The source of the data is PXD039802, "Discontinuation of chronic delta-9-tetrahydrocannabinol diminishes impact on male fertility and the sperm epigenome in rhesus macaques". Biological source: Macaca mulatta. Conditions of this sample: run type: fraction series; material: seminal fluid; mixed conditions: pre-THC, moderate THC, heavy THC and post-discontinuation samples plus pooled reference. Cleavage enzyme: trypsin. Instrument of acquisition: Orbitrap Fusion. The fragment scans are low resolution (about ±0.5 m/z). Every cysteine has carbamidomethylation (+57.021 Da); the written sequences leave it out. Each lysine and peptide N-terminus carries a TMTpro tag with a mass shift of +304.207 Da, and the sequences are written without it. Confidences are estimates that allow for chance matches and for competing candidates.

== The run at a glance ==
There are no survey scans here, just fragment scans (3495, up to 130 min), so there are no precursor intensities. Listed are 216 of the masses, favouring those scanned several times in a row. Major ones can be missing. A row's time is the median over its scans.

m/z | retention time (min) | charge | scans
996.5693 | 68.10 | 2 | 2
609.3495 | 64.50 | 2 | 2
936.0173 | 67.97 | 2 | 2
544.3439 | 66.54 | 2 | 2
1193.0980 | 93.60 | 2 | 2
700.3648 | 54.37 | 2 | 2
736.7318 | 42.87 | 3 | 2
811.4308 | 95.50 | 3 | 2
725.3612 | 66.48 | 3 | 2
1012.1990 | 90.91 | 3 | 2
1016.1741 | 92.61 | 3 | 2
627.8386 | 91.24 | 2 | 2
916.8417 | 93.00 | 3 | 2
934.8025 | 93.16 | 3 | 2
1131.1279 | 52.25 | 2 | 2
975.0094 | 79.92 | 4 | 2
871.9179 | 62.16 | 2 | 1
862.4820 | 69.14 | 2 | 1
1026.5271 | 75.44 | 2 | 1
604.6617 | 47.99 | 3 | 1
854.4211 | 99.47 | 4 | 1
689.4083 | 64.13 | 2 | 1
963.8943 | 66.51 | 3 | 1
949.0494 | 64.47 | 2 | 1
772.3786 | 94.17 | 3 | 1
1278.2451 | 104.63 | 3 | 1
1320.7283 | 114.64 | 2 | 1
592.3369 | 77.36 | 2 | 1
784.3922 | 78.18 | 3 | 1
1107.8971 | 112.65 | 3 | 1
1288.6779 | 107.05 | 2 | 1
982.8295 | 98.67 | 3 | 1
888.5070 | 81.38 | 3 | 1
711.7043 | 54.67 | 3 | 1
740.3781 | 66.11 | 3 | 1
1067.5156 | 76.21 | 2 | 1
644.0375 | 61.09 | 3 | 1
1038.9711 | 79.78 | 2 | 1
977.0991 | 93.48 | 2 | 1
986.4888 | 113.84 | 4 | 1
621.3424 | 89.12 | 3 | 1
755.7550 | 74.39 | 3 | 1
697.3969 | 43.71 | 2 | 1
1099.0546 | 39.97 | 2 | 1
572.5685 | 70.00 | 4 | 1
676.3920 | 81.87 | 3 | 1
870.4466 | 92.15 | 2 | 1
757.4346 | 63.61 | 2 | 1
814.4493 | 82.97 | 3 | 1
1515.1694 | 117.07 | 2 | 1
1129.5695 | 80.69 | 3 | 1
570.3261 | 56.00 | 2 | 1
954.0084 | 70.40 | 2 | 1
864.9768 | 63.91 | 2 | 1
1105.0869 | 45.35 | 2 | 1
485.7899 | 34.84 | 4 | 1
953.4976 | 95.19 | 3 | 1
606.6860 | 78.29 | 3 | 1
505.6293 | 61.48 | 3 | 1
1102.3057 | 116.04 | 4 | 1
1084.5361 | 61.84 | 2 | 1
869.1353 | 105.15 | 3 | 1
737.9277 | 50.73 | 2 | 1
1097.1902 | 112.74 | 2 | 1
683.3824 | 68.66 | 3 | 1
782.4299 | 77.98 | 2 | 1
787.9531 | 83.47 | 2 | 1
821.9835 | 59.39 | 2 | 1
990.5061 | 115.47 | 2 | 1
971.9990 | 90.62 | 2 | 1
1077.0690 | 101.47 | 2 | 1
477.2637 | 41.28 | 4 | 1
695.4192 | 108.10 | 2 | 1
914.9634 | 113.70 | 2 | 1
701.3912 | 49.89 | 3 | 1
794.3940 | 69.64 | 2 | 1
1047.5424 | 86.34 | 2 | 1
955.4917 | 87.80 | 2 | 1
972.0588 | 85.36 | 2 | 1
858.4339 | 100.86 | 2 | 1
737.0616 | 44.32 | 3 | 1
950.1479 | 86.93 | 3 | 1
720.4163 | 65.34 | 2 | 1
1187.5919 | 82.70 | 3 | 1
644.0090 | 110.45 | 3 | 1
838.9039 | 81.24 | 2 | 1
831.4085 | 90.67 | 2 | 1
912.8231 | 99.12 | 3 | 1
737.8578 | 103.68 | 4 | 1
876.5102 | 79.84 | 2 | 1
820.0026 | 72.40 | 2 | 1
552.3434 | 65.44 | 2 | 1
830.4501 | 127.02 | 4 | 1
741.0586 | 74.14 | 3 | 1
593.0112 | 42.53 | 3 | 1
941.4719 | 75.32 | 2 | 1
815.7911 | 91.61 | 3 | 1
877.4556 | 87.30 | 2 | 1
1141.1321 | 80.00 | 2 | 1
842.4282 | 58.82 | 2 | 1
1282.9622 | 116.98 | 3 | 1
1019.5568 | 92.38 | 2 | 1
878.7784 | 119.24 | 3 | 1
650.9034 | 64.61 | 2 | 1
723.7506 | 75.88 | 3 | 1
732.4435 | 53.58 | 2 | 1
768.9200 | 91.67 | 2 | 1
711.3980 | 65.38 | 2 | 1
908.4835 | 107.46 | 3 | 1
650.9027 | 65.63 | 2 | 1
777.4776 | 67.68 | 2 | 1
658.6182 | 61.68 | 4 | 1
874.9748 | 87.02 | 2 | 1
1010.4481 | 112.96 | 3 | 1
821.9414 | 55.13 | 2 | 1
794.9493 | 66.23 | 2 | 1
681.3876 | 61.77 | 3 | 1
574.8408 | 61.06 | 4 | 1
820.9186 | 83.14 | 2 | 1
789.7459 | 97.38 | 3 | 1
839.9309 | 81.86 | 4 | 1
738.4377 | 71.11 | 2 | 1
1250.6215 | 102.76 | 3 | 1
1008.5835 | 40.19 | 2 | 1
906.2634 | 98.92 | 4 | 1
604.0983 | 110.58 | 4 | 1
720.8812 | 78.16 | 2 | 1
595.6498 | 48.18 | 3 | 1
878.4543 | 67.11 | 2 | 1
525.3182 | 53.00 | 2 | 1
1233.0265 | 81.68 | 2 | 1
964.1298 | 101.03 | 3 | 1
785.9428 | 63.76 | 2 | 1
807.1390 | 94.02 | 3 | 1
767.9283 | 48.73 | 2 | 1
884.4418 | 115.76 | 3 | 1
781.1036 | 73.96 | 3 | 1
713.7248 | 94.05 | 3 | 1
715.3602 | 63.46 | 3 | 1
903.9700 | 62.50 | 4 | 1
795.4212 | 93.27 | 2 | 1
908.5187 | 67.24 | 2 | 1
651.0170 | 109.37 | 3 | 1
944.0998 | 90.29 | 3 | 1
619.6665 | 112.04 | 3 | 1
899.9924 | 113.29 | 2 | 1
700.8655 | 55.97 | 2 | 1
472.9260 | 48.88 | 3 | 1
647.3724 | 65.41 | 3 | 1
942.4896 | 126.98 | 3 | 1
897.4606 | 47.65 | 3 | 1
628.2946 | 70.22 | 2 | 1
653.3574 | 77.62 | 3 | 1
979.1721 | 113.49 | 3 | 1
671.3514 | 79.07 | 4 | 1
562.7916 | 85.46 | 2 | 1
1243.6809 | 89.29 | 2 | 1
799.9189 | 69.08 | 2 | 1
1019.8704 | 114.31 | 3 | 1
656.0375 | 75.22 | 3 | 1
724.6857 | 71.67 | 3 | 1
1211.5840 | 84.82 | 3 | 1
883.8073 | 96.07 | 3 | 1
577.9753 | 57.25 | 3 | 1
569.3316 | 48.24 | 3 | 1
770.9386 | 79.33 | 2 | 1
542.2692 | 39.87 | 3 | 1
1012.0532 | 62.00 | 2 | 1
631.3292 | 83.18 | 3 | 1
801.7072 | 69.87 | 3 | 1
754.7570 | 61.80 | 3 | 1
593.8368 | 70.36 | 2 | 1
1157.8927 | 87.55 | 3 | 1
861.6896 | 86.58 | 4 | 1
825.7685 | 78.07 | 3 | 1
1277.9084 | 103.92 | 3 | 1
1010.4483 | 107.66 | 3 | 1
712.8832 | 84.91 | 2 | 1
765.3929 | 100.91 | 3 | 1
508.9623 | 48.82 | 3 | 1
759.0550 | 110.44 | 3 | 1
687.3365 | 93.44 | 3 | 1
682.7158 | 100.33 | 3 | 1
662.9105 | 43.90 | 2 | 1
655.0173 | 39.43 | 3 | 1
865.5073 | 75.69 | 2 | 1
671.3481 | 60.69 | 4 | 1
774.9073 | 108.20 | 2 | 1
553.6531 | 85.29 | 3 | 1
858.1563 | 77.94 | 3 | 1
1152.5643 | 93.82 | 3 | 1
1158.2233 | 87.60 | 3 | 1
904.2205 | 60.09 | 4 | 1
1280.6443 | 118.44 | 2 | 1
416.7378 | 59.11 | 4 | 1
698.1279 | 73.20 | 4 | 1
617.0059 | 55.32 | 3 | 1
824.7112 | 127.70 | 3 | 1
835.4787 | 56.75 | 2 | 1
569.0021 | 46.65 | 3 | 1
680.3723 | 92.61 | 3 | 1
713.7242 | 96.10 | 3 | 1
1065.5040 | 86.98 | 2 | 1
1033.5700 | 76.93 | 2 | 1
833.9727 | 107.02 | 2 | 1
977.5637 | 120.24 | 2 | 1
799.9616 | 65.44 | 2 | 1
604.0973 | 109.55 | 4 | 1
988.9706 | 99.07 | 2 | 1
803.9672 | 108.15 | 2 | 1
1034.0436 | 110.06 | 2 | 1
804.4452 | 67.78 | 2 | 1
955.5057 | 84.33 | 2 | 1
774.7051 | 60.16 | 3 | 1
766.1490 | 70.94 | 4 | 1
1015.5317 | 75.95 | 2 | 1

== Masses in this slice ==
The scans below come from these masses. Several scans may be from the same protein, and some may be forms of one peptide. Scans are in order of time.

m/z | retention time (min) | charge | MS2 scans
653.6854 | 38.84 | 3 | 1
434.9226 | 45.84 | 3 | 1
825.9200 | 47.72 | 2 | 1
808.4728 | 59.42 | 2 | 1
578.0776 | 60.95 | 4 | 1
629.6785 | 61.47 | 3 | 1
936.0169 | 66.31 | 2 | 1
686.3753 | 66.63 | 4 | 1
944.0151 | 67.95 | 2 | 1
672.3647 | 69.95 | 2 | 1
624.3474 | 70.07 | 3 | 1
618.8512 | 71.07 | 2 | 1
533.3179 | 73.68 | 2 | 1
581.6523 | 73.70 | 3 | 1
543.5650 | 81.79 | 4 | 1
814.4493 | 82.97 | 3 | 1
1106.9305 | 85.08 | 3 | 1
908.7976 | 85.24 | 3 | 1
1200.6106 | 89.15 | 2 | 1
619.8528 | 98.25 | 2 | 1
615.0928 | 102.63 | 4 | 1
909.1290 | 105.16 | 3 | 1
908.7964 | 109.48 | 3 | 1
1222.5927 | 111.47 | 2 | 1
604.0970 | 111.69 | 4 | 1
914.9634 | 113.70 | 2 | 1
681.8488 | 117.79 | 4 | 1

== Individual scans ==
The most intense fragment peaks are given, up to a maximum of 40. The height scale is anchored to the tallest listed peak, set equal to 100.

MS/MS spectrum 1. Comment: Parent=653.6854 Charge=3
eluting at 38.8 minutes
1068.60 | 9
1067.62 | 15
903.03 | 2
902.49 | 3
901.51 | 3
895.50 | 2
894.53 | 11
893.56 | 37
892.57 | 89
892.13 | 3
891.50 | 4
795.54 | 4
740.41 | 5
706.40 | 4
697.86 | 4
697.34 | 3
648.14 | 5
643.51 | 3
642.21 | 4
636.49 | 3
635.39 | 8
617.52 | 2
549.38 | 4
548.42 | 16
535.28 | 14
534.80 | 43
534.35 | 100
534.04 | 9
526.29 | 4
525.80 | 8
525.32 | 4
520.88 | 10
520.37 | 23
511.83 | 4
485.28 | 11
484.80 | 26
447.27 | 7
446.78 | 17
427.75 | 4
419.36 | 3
Annotation: 419.36: b1+ | 427.75: b5++ | 446.78: y5++ | 484.80: b6++ | 525.32: b7-H2O++ | 534.35: b7++ | 548.42: y2+ | 549.38: y2+ iso1 | 617.52: y3-H2O+ | 635.39: y3+ | 636.49: y3+ iso1 | 697.34: b10-H2O++ | 706.40: b10++ | 740.41: b4+ | 795.54: y4+ | 892.57: y5+ | 893.56: y5+ iso1 | 1067.62: b7+ | 1068.60: b7+ iso1
Peptide call: NPSHNNVPCSPK
Probability correct: 0.99

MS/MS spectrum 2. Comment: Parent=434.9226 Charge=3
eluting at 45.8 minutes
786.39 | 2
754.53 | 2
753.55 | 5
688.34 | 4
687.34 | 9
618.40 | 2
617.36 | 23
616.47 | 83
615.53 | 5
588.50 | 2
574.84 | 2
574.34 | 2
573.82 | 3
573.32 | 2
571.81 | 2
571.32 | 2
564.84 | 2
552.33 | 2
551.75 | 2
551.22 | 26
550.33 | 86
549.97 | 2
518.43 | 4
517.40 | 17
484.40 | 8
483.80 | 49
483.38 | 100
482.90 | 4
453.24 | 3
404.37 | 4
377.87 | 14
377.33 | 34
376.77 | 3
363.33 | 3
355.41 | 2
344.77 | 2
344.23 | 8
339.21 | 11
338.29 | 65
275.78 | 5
Annotation: 275.78: y4++ | 338.29: y2+ | 344.23: y5++ | 377.33: b4++ | 404.37: b1+ | 453.24: y3+ | 483.38: b6++ | 517.40: b2+ | 518.43: b2+ iso1 | 550.33: y4+ | 551.22: y4+ iso1 | 616.47: b3+ | 617.36: b3+ iso1 | 687.34: y5+ | 688.34: y5+ iso1 | 753.55: b4+ | 754.53: b4+ iso1 | 786.39: y6+
Peptide call: VIVHPDYR
Probability correct: 0.99

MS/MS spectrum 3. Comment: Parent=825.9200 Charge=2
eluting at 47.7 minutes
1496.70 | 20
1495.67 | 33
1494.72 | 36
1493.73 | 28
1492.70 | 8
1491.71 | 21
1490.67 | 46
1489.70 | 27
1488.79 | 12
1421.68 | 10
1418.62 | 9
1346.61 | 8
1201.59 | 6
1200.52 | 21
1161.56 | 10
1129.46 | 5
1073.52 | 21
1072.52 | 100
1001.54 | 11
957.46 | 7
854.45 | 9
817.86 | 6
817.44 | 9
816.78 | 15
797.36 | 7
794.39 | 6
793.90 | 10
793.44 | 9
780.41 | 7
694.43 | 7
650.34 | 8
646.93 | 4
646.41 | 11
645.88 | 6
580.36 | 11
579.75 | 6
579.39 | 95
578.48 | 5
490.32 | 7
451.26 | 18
Annotation: 451.26: y1+ | 490.32: b2+ | 579.39: y3+ | 650.34: b3+ | 694.43: y4+ | 780.41: b4-NH3+ | 797.36: b4+ | 816.78: parent-H2O++ | 854.45: y5+ | 957.46: b5+ | 1001.54: y6+ | 1072.52: b6+ | 1073.52: b6+ iso1 | 1129.46: b7+ | 1161.56: y7+ | 1200.52: b8+ | 1201.59: b8+ iso1
Peptide call: GQCFCDGAK
Probability correct: 0.99

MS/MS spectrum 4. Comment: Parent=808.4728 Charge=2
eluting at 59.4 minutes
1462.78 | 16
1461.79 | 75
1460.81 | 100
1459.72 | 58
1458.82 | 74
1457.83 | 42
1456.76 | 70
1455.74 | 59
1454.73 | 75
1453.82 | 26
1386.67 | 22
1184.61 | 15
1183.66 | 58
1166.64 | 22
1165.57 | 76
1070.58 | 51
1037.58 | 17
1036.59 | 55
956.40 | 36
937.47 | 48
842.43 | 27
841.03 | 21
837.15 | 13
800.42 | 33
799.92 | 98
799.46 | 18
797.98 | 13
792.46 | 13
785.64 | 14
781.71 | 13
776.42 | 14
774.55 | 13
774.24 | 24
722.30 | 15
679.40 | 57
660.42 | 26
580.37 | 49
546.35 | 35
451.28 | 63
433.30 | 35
Annotation: 433.30: b1+ | 451.28: y1+ | 546.35: b2+ | 580.37: y2+ | 660.42: b3+ | 679.40: y3+ | 774.55: b4+ | 799.92: parent-H2O++ | 800.42: parent-NH3++ | 842.43: y4+ | 937.47: b5+ | 956.40: y5+ | 1036.59: b6+ | 1037.58: b6+ iso1 | 1070.58: y6+ | 1165.57: b7+ | 1183.66: y7+ | 1184.61: y7+ iso1
Peptide call: QINNYVEK
Probability correct: 0.99

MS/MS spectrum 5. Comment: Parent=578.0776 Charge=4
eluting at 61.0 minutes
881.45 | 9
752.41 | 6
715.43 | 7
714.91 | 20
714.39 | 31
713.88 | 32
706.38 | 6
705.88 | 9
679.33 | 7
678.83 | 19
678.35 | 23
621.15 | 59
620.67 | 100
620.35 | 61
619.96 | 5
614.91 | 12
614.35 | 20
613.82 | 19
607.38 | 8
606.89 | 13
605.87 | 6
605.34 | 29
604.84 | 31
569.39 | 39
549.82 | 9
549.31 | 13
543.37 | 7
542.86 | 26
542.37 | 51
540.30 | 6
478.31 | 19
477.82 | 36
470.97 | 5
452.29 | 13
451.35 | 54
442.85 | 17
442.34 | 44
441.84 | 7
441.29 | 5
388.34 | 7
Annotation: 442.34: y2++ | 451.35: y1+ | 452.29: y1+ iso1 | 477.82: y3++ | 540.30: b7-H2O++ | 542.37: y4++ | 549.31: b7++ | 569.39: y9+++ | 604.84: b8-H2O++ | 605.34: b3+ | 613.82: b8++ | 678.35: b9++ | 713.88: b10++ | 752.41: b4+ | 881.45: b5+
Peptide call: SVNFEDTEEAKK
Probability correct: 0.99

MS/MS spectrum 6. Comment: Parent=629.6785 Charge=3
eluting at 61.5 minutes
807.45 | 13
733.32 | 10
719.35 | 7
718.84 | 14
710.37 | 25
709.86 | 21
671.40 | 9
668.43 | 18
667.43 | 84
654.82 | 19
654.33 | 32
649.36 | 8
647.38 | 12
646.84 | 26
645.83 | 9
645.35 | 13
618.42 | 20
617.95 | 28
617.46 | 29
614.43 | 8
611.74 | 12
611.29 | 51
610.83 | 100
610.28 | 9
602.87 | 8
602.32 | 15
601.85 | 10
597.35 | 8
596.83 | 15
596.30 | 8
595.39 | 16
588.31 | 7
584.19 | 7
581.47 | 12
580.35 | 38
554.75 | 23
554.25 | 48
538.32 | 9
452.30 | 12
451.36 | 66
Annotation: 451.36: y1+ | 554.25: b7++ | 580.35: y2+ or b2+ | 610.83: b8++ | 654.33: b9++ or y9++ | 667.43: y3+ | 668.43: y3+ iso1 | 718.84: b10++ or y10++ | 807.45: b4+
Peptide call: M(ox)QQVENGLSEK
Probability correct: 0.99

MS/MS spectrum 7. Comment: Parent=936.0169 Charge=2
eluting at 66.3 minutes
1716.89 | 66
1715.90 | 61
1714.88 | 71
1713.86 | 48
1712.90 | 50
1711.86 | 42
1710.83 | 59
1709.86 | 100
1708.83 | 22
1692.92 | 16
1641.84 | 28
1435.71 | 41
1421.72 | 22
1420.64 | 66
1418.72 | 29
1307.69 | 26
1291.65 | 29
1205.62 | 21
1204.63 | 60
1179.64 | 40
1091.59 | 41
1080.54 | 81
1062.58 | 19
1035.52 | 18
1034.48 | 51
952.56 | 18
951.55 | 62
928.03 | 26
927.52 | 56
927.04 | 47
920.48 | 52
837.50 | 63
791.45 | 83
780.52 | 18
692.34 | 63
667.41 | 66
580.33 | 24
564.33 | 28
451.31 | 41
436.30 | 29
Relative to scan 6, the neutral mass is about 15.99 Da lighter. Recurring here: scan 6's y1+ and y3+. Shifted by that mass: scan 6's b4+ to 791.45.
Annotation: 436.30: b1+ | 451.31: y1+ | 564.33: b2+ | 580.33: y2+ | 667.41: y3+ | 692.34: b3+ | 780.52: y4+ | 791.45: b4+ | 837.50: y5+ | 920.48: b5+ | 927.04: parent-H2O++ | 951.55: y6+ | 952.56: y6+ iso1 | 1034.48: b6+ | 1035.52: b6+ iso1 | 1062.58: y7-H2O+ | 1080.54: y7+ | 1091.59: b7+ | 1179.64: y8+ | 1204.63: b8+ | 1205.62: b8+ iso1 | 1291.65: b9+ | 1307.69: y9+ | 1418.72: y10-NH3+ | 1420.64: b10+ | 1421.72: b10+ iso1 | 1435.71: y10+
Peptide call: MQQVENGLSEK
Probability correct: 0.99

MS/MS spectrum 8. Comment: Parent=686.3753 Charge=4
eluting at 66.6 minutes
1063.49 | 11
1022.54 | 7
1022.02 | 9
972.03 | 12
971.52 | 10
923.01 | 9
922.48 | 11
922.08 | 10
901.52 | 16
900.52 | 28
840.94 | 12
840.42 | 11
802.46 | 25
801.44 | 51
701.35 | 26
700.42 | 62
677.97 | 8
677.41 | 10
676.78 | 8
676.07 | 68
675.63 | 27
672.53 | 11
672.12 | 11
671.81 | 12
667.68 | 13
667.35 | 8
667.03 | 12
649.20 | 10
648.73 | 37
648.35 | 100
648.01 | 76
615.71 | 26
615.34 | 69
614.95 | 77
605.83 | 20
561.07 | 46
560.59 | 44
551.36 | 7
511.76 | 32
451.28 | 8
Annotation: 561.07: b9+++ | 605.83: y10++ | 614.95: b10+++ | 648.35: b11+++ | 700.42: y6+ | 701.35: y6+ iso1 | 801.44: y7+ | 802.46: y7+ iso1 | 840.94: b9++ | 900.52: y8+ | 901.52: y8+ iso1 | 922.48: b10++ | 971.52: b11++ | 1022.02: b12++ | 1063.49: y9+
Peptide call: HKGTQEQDFYVTPETVVR
Probability correct: 0.80

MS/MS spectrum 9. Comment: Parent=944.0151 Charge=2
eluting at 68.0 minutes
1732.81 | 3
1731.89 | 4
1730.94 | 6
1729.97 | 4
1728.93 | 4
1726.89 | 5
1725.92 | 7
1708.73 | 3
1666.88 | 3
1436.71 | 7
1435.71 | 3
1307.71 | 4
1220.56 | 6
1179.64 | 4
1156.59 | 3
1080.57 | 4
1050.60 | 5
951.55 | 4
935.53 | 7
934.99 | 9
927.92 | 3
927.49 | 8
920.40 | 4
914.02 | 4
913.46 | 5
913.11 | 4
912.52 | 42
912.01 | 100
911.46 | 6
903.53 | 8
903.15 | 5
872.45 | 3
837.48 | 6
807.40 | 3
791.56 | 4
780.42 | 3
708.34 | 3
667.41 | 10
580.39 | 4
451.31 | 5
Same neutral mass as scan 6, at another charge, but 6 min later. The peaks in common include that scan's b4+, y1+ and y3+.
Annotation: 451.31: y1+ | 667.41: y3+ | 708.34: b3+ | 780.42: y4+ | 807.40: b4+ | 837.48: y5+ | 934.99: parent-H2O++ | 951.55: y6+ | 1050.60: b6+ | 1080.57: y7+ | 1179.64: y8+ | 1220.56: b8+ | 1435.71: y10+ | 1436.71: b10+
Peptide call: M(ox)QQVENGLSEK
Probability correct: 0.99

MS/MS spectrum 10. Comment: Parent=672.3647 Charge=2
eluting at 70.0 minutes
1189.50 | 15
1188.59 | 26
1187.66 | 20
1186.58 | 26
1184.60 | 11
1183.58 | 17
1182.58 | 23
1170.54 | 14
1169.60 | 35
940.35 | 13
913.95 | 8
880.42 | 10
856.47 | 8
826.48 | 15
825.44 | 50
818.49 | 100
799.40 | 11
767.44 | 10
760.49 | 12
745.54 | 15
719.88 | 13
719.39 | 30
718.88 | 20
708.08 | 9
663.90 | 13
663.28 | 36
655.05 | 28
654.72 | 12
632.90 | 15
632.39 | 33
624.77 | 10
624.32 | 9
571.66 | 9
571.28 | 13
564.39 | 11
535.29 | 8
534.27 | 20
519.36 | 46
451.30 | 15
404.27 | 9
Annotation: 404.27: b1+ | 519.36: b2+ | 663.28: parent-H2O++ | 767.44: b4+ | 825.44: y7+ | 826.48: y7+ iso1 | 880.42: b5+ | 940.35: y8+ | 1169.60: b8+ | 1170.54: b8+ iso1
Peptide call: VDFTLSSDR
Probability correct: 0.98

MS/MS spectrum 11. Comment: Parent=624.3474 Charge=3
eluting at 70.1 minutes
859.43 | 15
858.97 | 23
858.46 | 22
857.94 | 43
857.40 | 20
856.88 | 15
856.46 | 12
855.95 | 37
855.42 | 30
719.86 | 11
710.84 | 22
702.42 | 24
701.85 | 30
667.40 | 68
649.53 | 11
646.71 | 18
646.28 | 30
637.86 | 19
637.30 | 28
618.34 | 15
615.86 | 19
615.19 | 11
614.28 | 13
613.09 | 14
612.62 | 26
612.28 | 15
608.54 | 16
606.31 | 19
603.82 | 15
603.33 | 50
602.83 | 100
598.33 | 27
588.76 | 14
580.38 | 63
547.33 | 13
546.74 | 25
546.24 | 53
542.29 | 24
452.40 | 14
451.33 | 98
The same neutral mass as scan 7, in a different charge state, but 4 min later. Recurring here: that scan's y1+, y2+ and y3+.
Annotation: 451.33: y1+ | 452.40: y1+ iso1 | 546.24: b7++ | 580.38: y2+ | 602.83: b8++ | 667.40: y3+ | 710.84: b10++
Peptide call: MQQVENGLSEK
Probability correct: 0.90

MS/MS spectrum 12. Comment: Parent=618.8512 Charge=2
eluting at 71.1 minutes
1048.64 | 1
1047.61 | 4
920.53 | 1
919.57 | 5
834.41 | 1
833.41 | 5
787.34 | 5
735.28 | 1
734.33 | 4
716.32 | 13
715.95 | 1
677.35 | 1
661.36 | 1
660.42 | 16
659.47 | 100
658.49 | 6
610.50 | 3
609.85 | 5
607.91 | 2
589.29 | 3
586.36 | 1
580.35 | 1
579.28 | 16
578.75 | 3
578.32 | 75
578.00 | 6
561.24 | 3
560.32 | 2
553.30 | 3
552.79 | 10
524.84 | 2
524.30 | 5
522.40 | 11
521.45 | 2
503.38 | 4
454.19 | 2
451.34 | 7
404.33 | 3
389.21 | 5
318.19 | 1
Annotation: 318.19: y3+ | 404.33: b1+ | 503.38: b2+ | 561.24: y5-NH3+ | 578.32: y5+ | 609.85: parent-H2O++ | 659.47: b4+ | 660.42: b4+ iso1 | 716.32: y7-H2O+ | 734.33: y7+ | 735.28: y7+ iso1 | 833.41: y8+ | 834.41: y8+ iso1 | 919.57: b6+ | 920.53: b6+ iso1 | 1047.61: b7+ | 1048.64: b7+ iso1
Peptide call: VVGVPYQGN
Probability correct: 0.99

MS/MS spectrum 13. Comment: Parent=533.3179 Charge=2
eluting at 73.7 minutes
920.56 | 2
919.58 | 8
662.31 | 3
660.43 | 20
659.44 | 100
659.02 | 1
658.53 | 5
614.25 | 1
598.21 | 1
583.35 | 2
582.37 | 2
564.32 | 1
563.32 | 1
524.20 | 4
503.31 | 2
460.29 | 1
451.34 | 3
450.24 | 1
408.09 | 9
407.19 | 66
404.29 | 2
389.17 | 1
Against scan 12, this peptide measures about 171.07 Da lighter. Shared peaks include that scan's b4+ and b6+. Moved by the same mass: scan 12's y5+ to 407.19 (y3+ here), y8+ to 662.31 (y6+ here).
Annotation: 407.19: y3+ | 408.09: y3+ iso1 | 524.20: parent-H2O++ | 659.44: b4+ | 660.43: b4+ iso1 | 662.31: y6+ | 919.58: b6+ | 920.56: b6+ iso1
Peptide call: VVGVPYQ
Probability correct: 0.98

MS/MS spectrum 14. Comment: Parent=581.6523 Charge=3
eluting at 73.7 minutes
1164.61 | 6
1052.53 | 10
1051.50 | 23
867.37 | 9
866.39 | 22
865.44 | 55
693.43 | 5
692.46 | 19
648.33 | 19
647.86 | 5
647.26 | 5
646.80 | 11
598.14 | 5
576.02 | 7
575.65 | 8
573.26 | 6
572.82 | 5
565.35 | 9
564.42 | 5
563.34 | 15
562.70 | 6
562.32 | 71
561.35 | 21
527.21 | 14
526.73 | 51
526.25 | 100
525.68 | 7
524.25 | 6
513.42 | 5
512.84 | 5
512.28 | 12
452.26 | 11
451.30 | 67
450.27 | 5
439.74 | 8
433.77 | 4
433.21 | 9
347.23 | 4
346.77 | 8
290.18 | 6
Annotation: 290.18: y2++ | 346.77: y3++ | 433.21: b5++ | 439.74: y4++ | 451.30: y1+ | 452.26: y1+ iso1 | 526.25: b6++ | 561.35: y2-H2O+ | 562.32: y2-NH3+ | 575.65: parent-H2O+++ | 692.46: y3+ | 693.43: y3+ iso1 | 865.44: b5+ | 866.39: b5+ iso1 | 1051.50: b6+ | 1052.53: b6+ iso1 | 1164.61: b7+
Peptide call: EACEAWLQK
Probability correct: 0.99

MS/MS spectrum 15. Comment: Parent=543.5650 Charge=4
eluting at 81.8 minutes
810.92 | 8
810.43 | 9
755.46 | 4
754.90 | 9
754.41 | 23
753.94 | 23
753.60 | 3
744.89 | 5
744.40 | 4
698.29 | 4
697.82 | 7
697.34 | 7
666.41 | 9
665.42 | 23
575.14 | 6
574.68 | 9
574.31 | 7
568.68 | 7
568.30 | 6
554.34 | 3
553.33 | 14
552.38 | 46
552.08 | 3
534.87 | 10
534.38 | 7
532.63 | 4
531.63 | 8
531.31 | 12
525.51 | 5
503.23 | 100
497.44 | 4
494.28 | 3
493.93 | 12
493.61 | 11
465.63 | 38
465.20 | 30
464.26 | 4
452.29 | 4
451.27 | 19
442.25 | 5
Annotation: 442.25: b1+ | 451.27: y1+ | 452.29: y1+ iso1 | 465.63: b9+++ | 503.23: b10+++ | 552.38: y2+ | 553.33: y2+ iso1 | 574.68: b12+++ | 665.42: y3+ | 697.34: b9++ | 744.40: y10++ | 753.94: b10++ | 810.43: b11++
Peptide call: HLENELTHDIITK
Probability correct: 0.99

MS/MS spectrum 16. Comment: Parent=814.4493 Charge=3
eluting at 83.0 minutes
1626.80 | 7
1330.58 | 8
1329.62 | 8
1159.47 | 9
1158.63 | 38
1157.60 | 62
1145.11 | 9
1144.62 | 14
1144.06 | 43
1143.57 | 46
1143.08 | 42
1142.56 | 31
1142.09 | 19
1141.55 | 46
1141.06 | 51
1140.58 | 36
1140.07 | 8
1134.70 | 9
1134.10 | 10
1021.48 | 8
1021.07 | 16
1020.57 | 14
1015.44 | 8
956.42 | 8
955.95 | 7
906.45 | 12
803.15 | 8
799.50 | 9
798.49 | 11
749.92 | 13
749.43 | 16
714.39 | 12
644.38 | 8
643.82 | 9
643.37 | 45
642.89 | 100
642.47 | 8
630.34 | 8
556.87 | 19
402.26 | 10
Annotation: 402.26: y3+ | 556.87: b7++ | 630.34: y5+ | 642.47: b3-NH3+ | 642.89: b9++ | 714.39: b11++ | 749.43: b12++ | 798.49: b4-NH3+ or y6-H2O+ | 906.45: b14++ | 956.42: b15++ | 1015.44: y8+ | 1020.57: b16++ | 1134.10: b18++ | 1157.60: y10+ | 1158.63: y10+ iso1 | 1329.62: y12+ | 1330.58: y12+ iso1 | 1626.80: y15+
Peptide call: LQIRPAEGDAAAQWVEVQR
Probability correct: 0.99

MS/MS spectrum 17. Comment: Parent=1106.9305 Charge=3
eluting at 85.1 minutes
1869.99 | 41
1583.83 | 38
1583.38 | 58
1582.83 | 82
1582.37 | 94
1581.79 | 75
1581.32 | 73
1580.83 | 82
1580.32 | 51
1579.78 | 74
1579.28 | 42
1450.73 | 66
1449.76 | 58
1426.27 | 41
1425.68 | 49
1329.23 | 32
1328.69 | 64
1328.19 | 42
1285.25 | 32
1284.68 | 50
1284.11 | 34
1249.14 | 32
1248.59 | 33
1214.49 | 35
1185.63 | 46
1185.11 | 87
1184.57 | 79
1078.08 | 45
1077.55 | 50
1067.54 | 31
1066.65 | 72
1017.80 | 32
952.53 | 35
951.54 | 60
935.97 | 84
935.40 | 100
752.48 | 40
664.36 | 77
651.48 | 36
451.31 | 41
Annotation: 451.31: y1+ | 651.48: y3+ | 664.36: b3+ | 752.48: y4+ | 935.40: b11++ | 951.54: y6+ | 952.53: y6+ iso1 | 1066.65: y7+ | 1067.54: y7+ iso1 | 1077.55: b13++ | 1184.57: b15++ | 1214.49: y16++ | 1248.59: b16++ | 1284.11: b17++ | 1328.69: y18++ | 1449.76: y10+ | 1450.73: y10+ iso1 | 1869.99: b11+
Peptide call: PFDVEATKEEDFHVDQATTVK
Probability correct: 0.99

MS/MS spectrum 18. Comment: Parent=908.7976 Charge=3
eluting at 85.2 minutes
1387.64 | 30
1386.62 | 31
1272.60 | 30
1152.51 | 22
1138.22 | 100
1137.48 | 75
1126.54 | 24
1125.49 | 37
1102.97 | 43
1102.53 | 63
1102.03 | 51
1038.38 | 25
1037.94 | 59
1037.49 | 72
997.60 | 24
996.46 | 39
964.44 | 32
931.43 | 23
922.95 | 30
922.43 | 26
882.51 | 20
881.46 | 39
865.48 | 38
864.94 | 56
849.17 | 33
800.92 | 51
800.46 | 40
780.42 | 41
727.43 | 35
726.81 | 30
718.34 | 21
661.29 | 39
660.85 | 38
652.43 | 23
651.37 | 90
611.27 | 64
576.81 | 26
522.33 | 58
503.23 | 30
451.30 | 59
Annotation: 451.30: y1+ | 503.23: b6++ | 522.33: y2+ | 576.81: b7++ | 651.37: y3+ | 652.43: y3+ iso1 | 726.81: b10++ | 780.42: y4+ | 800.46: b11++ | 864.94: b12++ | 881.46: y5+ | 882.51: y5+ iso1 | 922.43: b13++ | 996.46: y6+ | 997.60: y6+ iso1 | 1037.49: b15++ | 1102.03: b16++ | 1125.49: y7+ | 1126.54: y7+ iso1 | 1137.48: b17++ | 1152.51: b7+ | 1272.60: y8+ | 1386.62: y9+ | 1387.64: y9+ iso1
Peptide call: LYHSEAFSVNFEDTEEAK
Probability correct: 0.99

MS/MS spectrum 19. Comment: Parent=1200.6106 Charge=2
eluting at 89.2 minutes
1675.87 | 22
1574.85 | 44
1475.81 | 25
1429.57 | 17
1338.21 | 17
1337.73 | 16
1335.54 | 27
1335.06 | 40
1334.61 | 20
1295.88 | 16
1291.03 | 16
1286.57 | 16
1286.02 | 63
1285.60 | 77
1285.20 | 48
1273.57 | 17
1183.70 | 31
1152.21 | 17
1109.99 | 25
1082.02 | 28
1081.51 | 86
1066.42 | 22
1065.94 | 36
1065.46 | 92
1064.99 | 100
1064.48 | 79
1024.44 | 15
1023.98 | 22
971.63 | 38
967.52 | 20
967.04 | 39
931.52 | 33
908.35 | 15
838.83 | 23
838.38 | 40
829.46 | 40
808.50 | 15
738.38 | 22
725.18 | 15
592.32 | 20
Annotation: 725.18: y6+ | 738.38: b7++ | 808.50: b2+ | 838.38: b9++ | 908.35: y8-NH3+ | 931.52: b10++ | 967.04: b11++ | 971.63: b3+ | 1023.98: b12++ | 1081.51: b13++ | 1109.99: b14++ | 1183.70: b5+ | 1429.57: y12+ | 1475.81: b7+ | 1574.85: b8+ | 1675.87: b9+
Peptide call: AKYPDYEVTWANDGY
Probability correct: 0.99

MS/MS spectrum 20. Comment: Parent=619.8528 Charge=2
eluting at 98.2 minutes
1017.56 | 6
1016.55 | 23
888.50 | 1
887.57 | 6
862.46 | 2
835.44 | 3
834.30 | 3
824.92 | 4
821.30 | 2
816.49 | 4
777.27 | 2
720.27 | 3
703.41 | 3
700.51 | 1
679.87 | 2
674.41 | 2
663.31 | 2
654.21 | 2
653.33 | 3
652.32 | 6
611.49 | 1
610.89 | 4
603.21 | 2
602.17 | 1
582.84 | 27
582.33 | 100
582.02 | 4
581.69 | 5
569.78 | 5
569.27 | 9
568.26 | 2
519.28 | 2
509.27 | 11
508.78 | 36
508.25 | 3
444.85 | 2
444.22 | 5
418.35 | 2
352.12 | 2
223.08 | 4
Annotation: 223.08: y2+ | 352.12: y3+ | 418.35: b1+ | 519.28: b2+ | 610.89: parent-H2O++ | 703.41: b4+ | 720.27: y7+ | 816.49: b5+ | 887.57: b6+ | 888.50: b6+ iso1 | 1016.55: b7+ | 1017.56: b7+ iso1
Peptide call: ITPSLAEFG
Probability correct: 0.90

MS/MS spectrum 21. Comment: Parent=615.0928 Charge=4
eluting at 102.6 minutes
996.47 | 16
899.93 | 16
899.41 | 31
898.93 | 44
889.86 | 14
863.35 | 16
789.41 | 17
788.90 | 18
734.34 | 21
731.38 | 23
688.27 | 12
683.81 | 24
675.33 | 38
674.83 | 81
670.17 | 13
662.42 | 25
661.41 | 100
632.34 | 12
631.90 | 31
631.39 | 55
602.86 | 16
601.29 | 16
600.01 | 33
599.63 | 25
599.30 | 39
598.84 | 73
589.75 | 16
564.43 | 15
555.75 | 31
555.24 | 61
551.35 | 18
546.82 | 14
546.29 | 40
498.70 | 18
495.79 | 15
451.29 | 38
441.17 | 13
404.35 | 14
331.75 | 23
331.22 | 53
Annotation: 331.22: y3++ | 404.35: b1+ | 451.29: y1+ | 495.79: y6++ | 546.29: y2-H2O+ or y7++ | 551.35: b2+ | 564.43: y2+ | 589.75: b9-H2O++ | 598.84: b9++ | 602.86: y8++ | 631.39: y9++ | 661.41: y3+ | 662.42: y3+ iso1 | 674.83: y10++ | 683.81: b11++ | 731.38: y11++ | 734.34: b12++ | 788.90: y12++ | 863.35: b14++ or b6-H2O+ | 898.93: b15++ | 996.47: b7+
Peptide call: VFSN(deam)GADLSGITEEAPLK
Probability correct: 0.90

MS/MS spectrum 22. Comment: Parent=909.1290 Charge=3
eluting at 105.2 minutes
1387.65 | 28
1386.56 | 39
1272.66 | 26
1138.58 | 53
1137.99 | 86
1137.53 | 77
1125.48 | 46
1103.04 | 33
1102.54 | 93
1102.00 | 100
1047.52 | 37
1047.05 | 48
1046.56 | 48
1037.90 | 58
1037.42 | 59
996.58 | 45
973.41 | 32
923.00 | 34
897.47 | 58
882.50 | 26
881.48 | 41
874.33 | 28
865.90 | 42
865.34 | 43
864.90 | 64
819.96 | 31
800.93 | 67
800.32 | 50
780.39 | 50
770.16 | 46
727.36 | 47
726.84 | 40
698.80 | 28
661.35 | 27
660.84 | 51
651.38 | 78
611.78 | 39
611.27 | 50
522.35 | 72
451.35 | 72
Relative to scan 18, this peptide measures about 0.99 Da heavier. Recurring here: scan 18's y1+, y2+, y3+, y4+, y5+, y6+, y7+ and y8+.
Annotation: 451.35: y1+ | 522.35: y2+ | 651.38: y3+ | 727.36: b10++ | 770.16: y17+++ | 780.39: y4+ | 800.93: b11++ | 865.34: b12++ | 881.48: y5+ | 882.50: y5+ iso1 | 923.00: b13++ | 973.41: b14++ | 996.58: y6+ | 1037.90: b15++ | 1102.54: b16++ | 1125.48: y7+ | 1137.99: b17++ | 1272.66: y8+
Peptide call: LYHSEAFSVN(deam)FEDTEEAK
Probability correct: 0.65
Alternatives: LYHSEAFSVNFEDTEEAK with an M+1 precursor (0.20)

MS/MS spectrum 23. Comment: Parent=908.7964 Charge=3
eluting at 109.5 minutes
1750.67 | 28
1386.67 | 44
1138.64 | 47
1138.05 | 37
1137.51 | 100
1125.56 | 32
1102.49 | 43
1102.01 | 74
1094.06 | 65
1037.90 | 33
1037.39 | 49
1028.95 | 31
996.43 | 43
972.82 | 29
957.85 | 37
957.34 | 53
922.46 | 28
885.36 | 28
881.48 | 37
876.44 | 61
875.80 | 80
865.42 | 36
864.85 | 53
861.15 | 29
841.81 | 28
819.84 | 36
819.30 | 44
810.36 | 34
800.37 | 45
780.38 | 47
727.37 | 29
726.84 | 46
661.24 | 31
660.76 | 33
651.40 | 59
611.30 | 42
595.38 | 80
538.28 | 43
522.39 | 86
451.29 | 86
Same precursor as scan 18, but 24 min later. The peaks in common include that scan's y1+, y2+, y3+, y4+, y5+, y6+, y7+ and y9+.
Annotation: 451.29: y1+ | 522.39: y2+ | 651.40: y3+ | 726.84: b10++ | 780.38: y4+ | 800.37: b11++ | 864.85: b12++ | 881.48: y5+ | 922.46: b13++ | 972.82: b14++ | 996.43: y6+ | 1037.39: b15++ | 1102.01: b16++ | 1125.56: y7+ | 1137.51: b17++ | 1386.67: y9+
Peptide call: LYHSEAFSVNFEDTEEAK
Probability correct: 0.99

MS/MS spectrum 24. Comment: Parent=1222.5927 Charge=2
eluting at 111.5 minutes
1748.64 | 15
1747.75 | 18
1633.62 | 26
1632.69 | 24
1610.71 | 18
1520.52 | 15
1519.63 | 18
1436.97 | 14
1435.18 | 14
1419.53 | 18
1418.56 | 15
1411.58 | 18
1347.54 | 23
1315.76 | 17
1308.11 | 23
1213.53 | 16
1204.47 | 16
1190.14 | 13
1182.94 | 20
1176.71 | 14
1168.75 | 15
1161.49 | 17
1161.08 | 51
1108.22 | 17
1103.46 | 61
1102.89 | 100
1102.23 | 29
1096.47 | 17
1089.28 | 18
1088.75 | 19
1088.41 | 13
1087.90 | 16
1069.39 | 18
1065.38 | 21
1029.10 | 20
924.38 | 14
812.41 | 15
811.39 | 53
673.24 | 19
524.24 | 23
Annotation: 524.24: y4+ | 811.39: b4+ | 812.41: b4+ iso1 | 924.38: b5+ | 1096.47: b7+ | 1347.54: y11+ | 1411.58: b10+ | 1418.56: y12+ | 1519.63: y13+ | 1520.52: y13+ iso1 | 1632.69: y14+ | 1633.62: y14+ iso1 | 1747.75: y15+ | 1748.64: y15+ iso1
Peptide call: DYLDLTASNNFFVDDYAR with an M+1 precursor
Probability correct: 0.90

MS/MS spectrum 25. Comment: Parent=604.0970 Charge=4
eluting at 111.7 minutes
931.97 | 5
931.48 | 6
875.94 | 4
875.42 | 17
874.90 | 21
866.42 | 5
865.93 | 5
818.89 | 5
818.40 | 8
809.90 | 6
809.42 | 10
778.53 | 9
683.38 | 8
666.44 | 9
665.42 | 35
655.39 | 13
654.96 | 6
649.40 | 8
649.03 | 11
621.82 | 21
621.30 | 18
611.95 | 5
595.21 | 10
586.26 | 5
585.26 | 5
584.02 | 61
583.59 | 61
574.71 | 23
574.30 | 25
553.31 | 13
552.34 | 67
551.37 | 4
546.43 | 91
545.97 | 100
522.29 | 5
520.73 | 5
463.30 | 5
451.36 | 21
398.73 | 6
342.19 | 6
Against scan 15, this peptide measures about 242.13 Da heavier. Recurring here: that scan's y1+, y2+ and y3+. Moved by the same mass, divided by the ion's charge: that scan's b9++ to 818.40 (b11++ here), b9+++ to 545.97 (b11+++ here), b10++ to 874.90 (b12++ here), b10+++ to 584.02 (b12+++ here), b11++ to 931.48 (b13++ here).
Annotation: 342.19: b3++ | 398.73: b4++ | 451.36: y1+ | 463.30: b5++ | 520.73: b6++ | 545.97: b11+++ | 546.43: b2+ | 552.34: y2+ | 553.31: y2+ iso1 | 584.02: b12+++ | 621.30: b13+++ | 655.39: a3+ | 665.42: y3+ | 666.44: y3+ iso1 | 683.38: b3+ | 778.53: y4+ | 809.42: y11++ or b11-H2O++ | 818.40: b11++ | 874.90: b12++ | 931.48: b13++
Peptide call: LQHLEN(deam)ELTHDIITK
Probability correct: 0.95

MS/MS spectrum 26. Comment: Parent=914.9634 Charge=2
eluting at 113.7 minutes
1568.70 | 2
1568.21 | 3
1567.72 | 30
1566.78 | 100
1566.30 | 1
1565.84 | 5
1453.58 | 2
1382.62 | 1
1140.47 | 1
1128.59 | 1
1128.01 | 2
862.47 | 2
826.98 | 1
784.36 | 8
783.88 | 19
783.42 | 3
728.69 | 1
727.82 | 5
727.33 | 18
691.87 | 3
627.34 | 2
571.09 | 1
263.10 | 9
Annotation: 263.10: y2+ | 862.47: b7+ | 1140.47: b9+ | 1382.62: b11+ | 1566.78: b13+ | 1567.72: b13+ iso1
Peptide call: GTEAAGAMFLEAIPM(ox)
Probability correct: 0.90

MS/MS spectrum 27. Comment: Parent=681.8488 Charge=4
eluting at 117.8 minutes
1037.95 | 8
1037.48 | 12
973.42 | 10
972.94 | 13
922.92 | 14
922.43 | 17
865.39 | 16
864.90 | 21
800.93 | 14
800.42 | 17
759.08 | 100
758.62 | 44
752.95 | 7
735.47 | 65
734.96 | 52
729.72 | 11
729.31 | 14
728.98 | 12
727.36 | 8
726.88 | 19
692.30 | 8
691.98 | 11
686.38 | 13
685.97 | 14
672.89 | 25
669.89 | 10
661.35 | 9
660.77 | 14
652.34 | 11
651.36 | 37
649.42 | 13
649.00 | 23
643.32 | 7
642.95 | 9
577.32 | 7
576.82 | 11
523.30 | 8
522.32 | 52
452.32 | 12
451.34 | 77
The same neutral mass as scan 23, at another charge, but 8 min later. The peaks in common include that scan's b11++, b12++, b13++, b14++, b15++, y1+, y2+ and y3+.
Annotation: 451.34: y1+ | 452.32: y1+ iso1 | 522.32: y2+ | 523.30: y2+ iso1 | 576.82: b7++ | 651.36: y3+ | 652.34: y3+ iso1 | 660.77: b9-H2O++ | 669.89: b9++ | 726.88: b10++ | 800.42: b11++ | 864.90: b12++ | 922.43: b13++ | 972.94: b14++ | 1037.48: b15++
Peptide call: LYHSEAFSVNFEDTEEAK
Probability correct: 0.99

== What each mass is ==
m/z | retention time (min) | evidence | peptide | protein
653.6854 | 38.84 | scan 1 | NPSHNNVPCSPK | Uncharacterized protein (A0A1D5Q2R8)
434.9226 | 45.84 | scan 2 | VIVHPDYR | C1RL
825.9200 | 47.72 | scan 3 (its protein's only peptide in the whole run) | GQCFCDGAK | COL4A3 (rests on one peptide)
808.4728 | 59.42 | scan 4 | QINNYVEK | SERPINA1
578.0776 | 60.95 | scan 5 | SVNFEDTEEAKK | SERPINA1
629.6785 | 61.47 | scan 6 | M(ox)QQVENGLSEK | SERPINA5
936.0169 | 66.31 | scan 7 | MQQVENGLSEK | SERPINA5
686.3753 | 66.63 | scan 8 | HKGTQEQDFYVTPETVVR (uncertain) | SERPINA5, if the peptide is right
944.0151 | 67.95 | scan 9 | M(ox)QQVENGLSEK | SERPINA5
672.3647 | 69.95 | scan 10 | VDFTLSSDR | Uncharacterized protein (A0A1D5Q2R8)
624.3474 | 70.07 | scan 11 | MQQVENGLSEK | SERPINA5
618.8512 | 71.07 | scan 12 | VVGVPYQGN | SERPINA5
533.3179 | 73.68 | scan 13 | VVGVPYQ | SERPINA5
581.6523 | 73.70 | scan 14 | EACEAWLQK | C1RL
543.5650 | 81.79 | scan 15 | HLENELTHDIITK | SERPINA1
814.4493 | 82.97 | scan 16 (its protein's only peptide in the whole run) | LQIRPAEGDAAAQWVEVQR | DTD2 (rests on one peptide)
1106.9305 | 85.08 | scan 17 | PFDVEATKEEDFHVDQATTVK | SERPINA1
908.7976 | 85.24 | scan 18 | LYHSEAFSVNFEDTEEAK | SERPINA1
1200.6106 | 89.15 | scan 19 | AKYPDYEVTWANDGY | PHPT1
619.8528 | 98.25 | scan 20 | ITPSLAEFG | SERPINA1
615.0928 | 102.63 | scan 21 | VFSN(deam)GADLSGITEEAPLK | SERPINA1
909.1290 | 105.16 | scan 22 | LYHSEAFSVN(deam)FEDTEEAK (uncertain) | SERPINA1
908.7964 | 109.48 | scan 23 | LYHSEAFSVNFEDTEEAK | SERPINA1
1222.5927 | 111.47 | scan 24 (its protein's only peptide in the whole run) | DYLDLTASNNFFVDDYAR with an M+1 precursor | UDP-glucose ceramide glucosyltransferase-like 1 (G7NB56) (rests on one peptide)
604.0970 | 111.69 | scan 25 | LQHLEN(deam)ELTHDIITK | SERPINA1
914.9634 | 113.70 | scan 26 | GTEAAGAMFLEAIPM(ox) | SERPINA1
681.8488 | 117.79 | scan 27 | LYHSEAFSVNFEDTEEAK | SERPINA1

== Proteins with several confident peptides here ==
- Scans 1 and 10: 2 peptides of Uncharacterized protein (LOC721200, A0A1D5Q2R8). These scans cover residues 60-80 of its 1743 residues.
- Scans 2 and 14: 2 peptides of Complement C1r subcomponent-like protein (C1RL, H9EXP2). These scans cover residues 322-329 and 400-408 of its 487 residues.
- Scans 4, 5, 15, 17, 18, 20, 21, 22, 23, 25, 26 and 27: 9 peptides of Alpha-1-antitrypsin (SERPINA1, F6U0C8). These scans cover residues 90-98, 201-227, 261-281, 324-338, 375-392 and 408-422 of its 458 residues.
- Scans 6, 7, 9, 11, 12 and 13: 3 peptides of Serpin family A member 5 (SERPINA5, A0A5F8AF89). These scans cover residues 357-365 and 378-388 of its 1039 residues. Scan 8 may belong here too.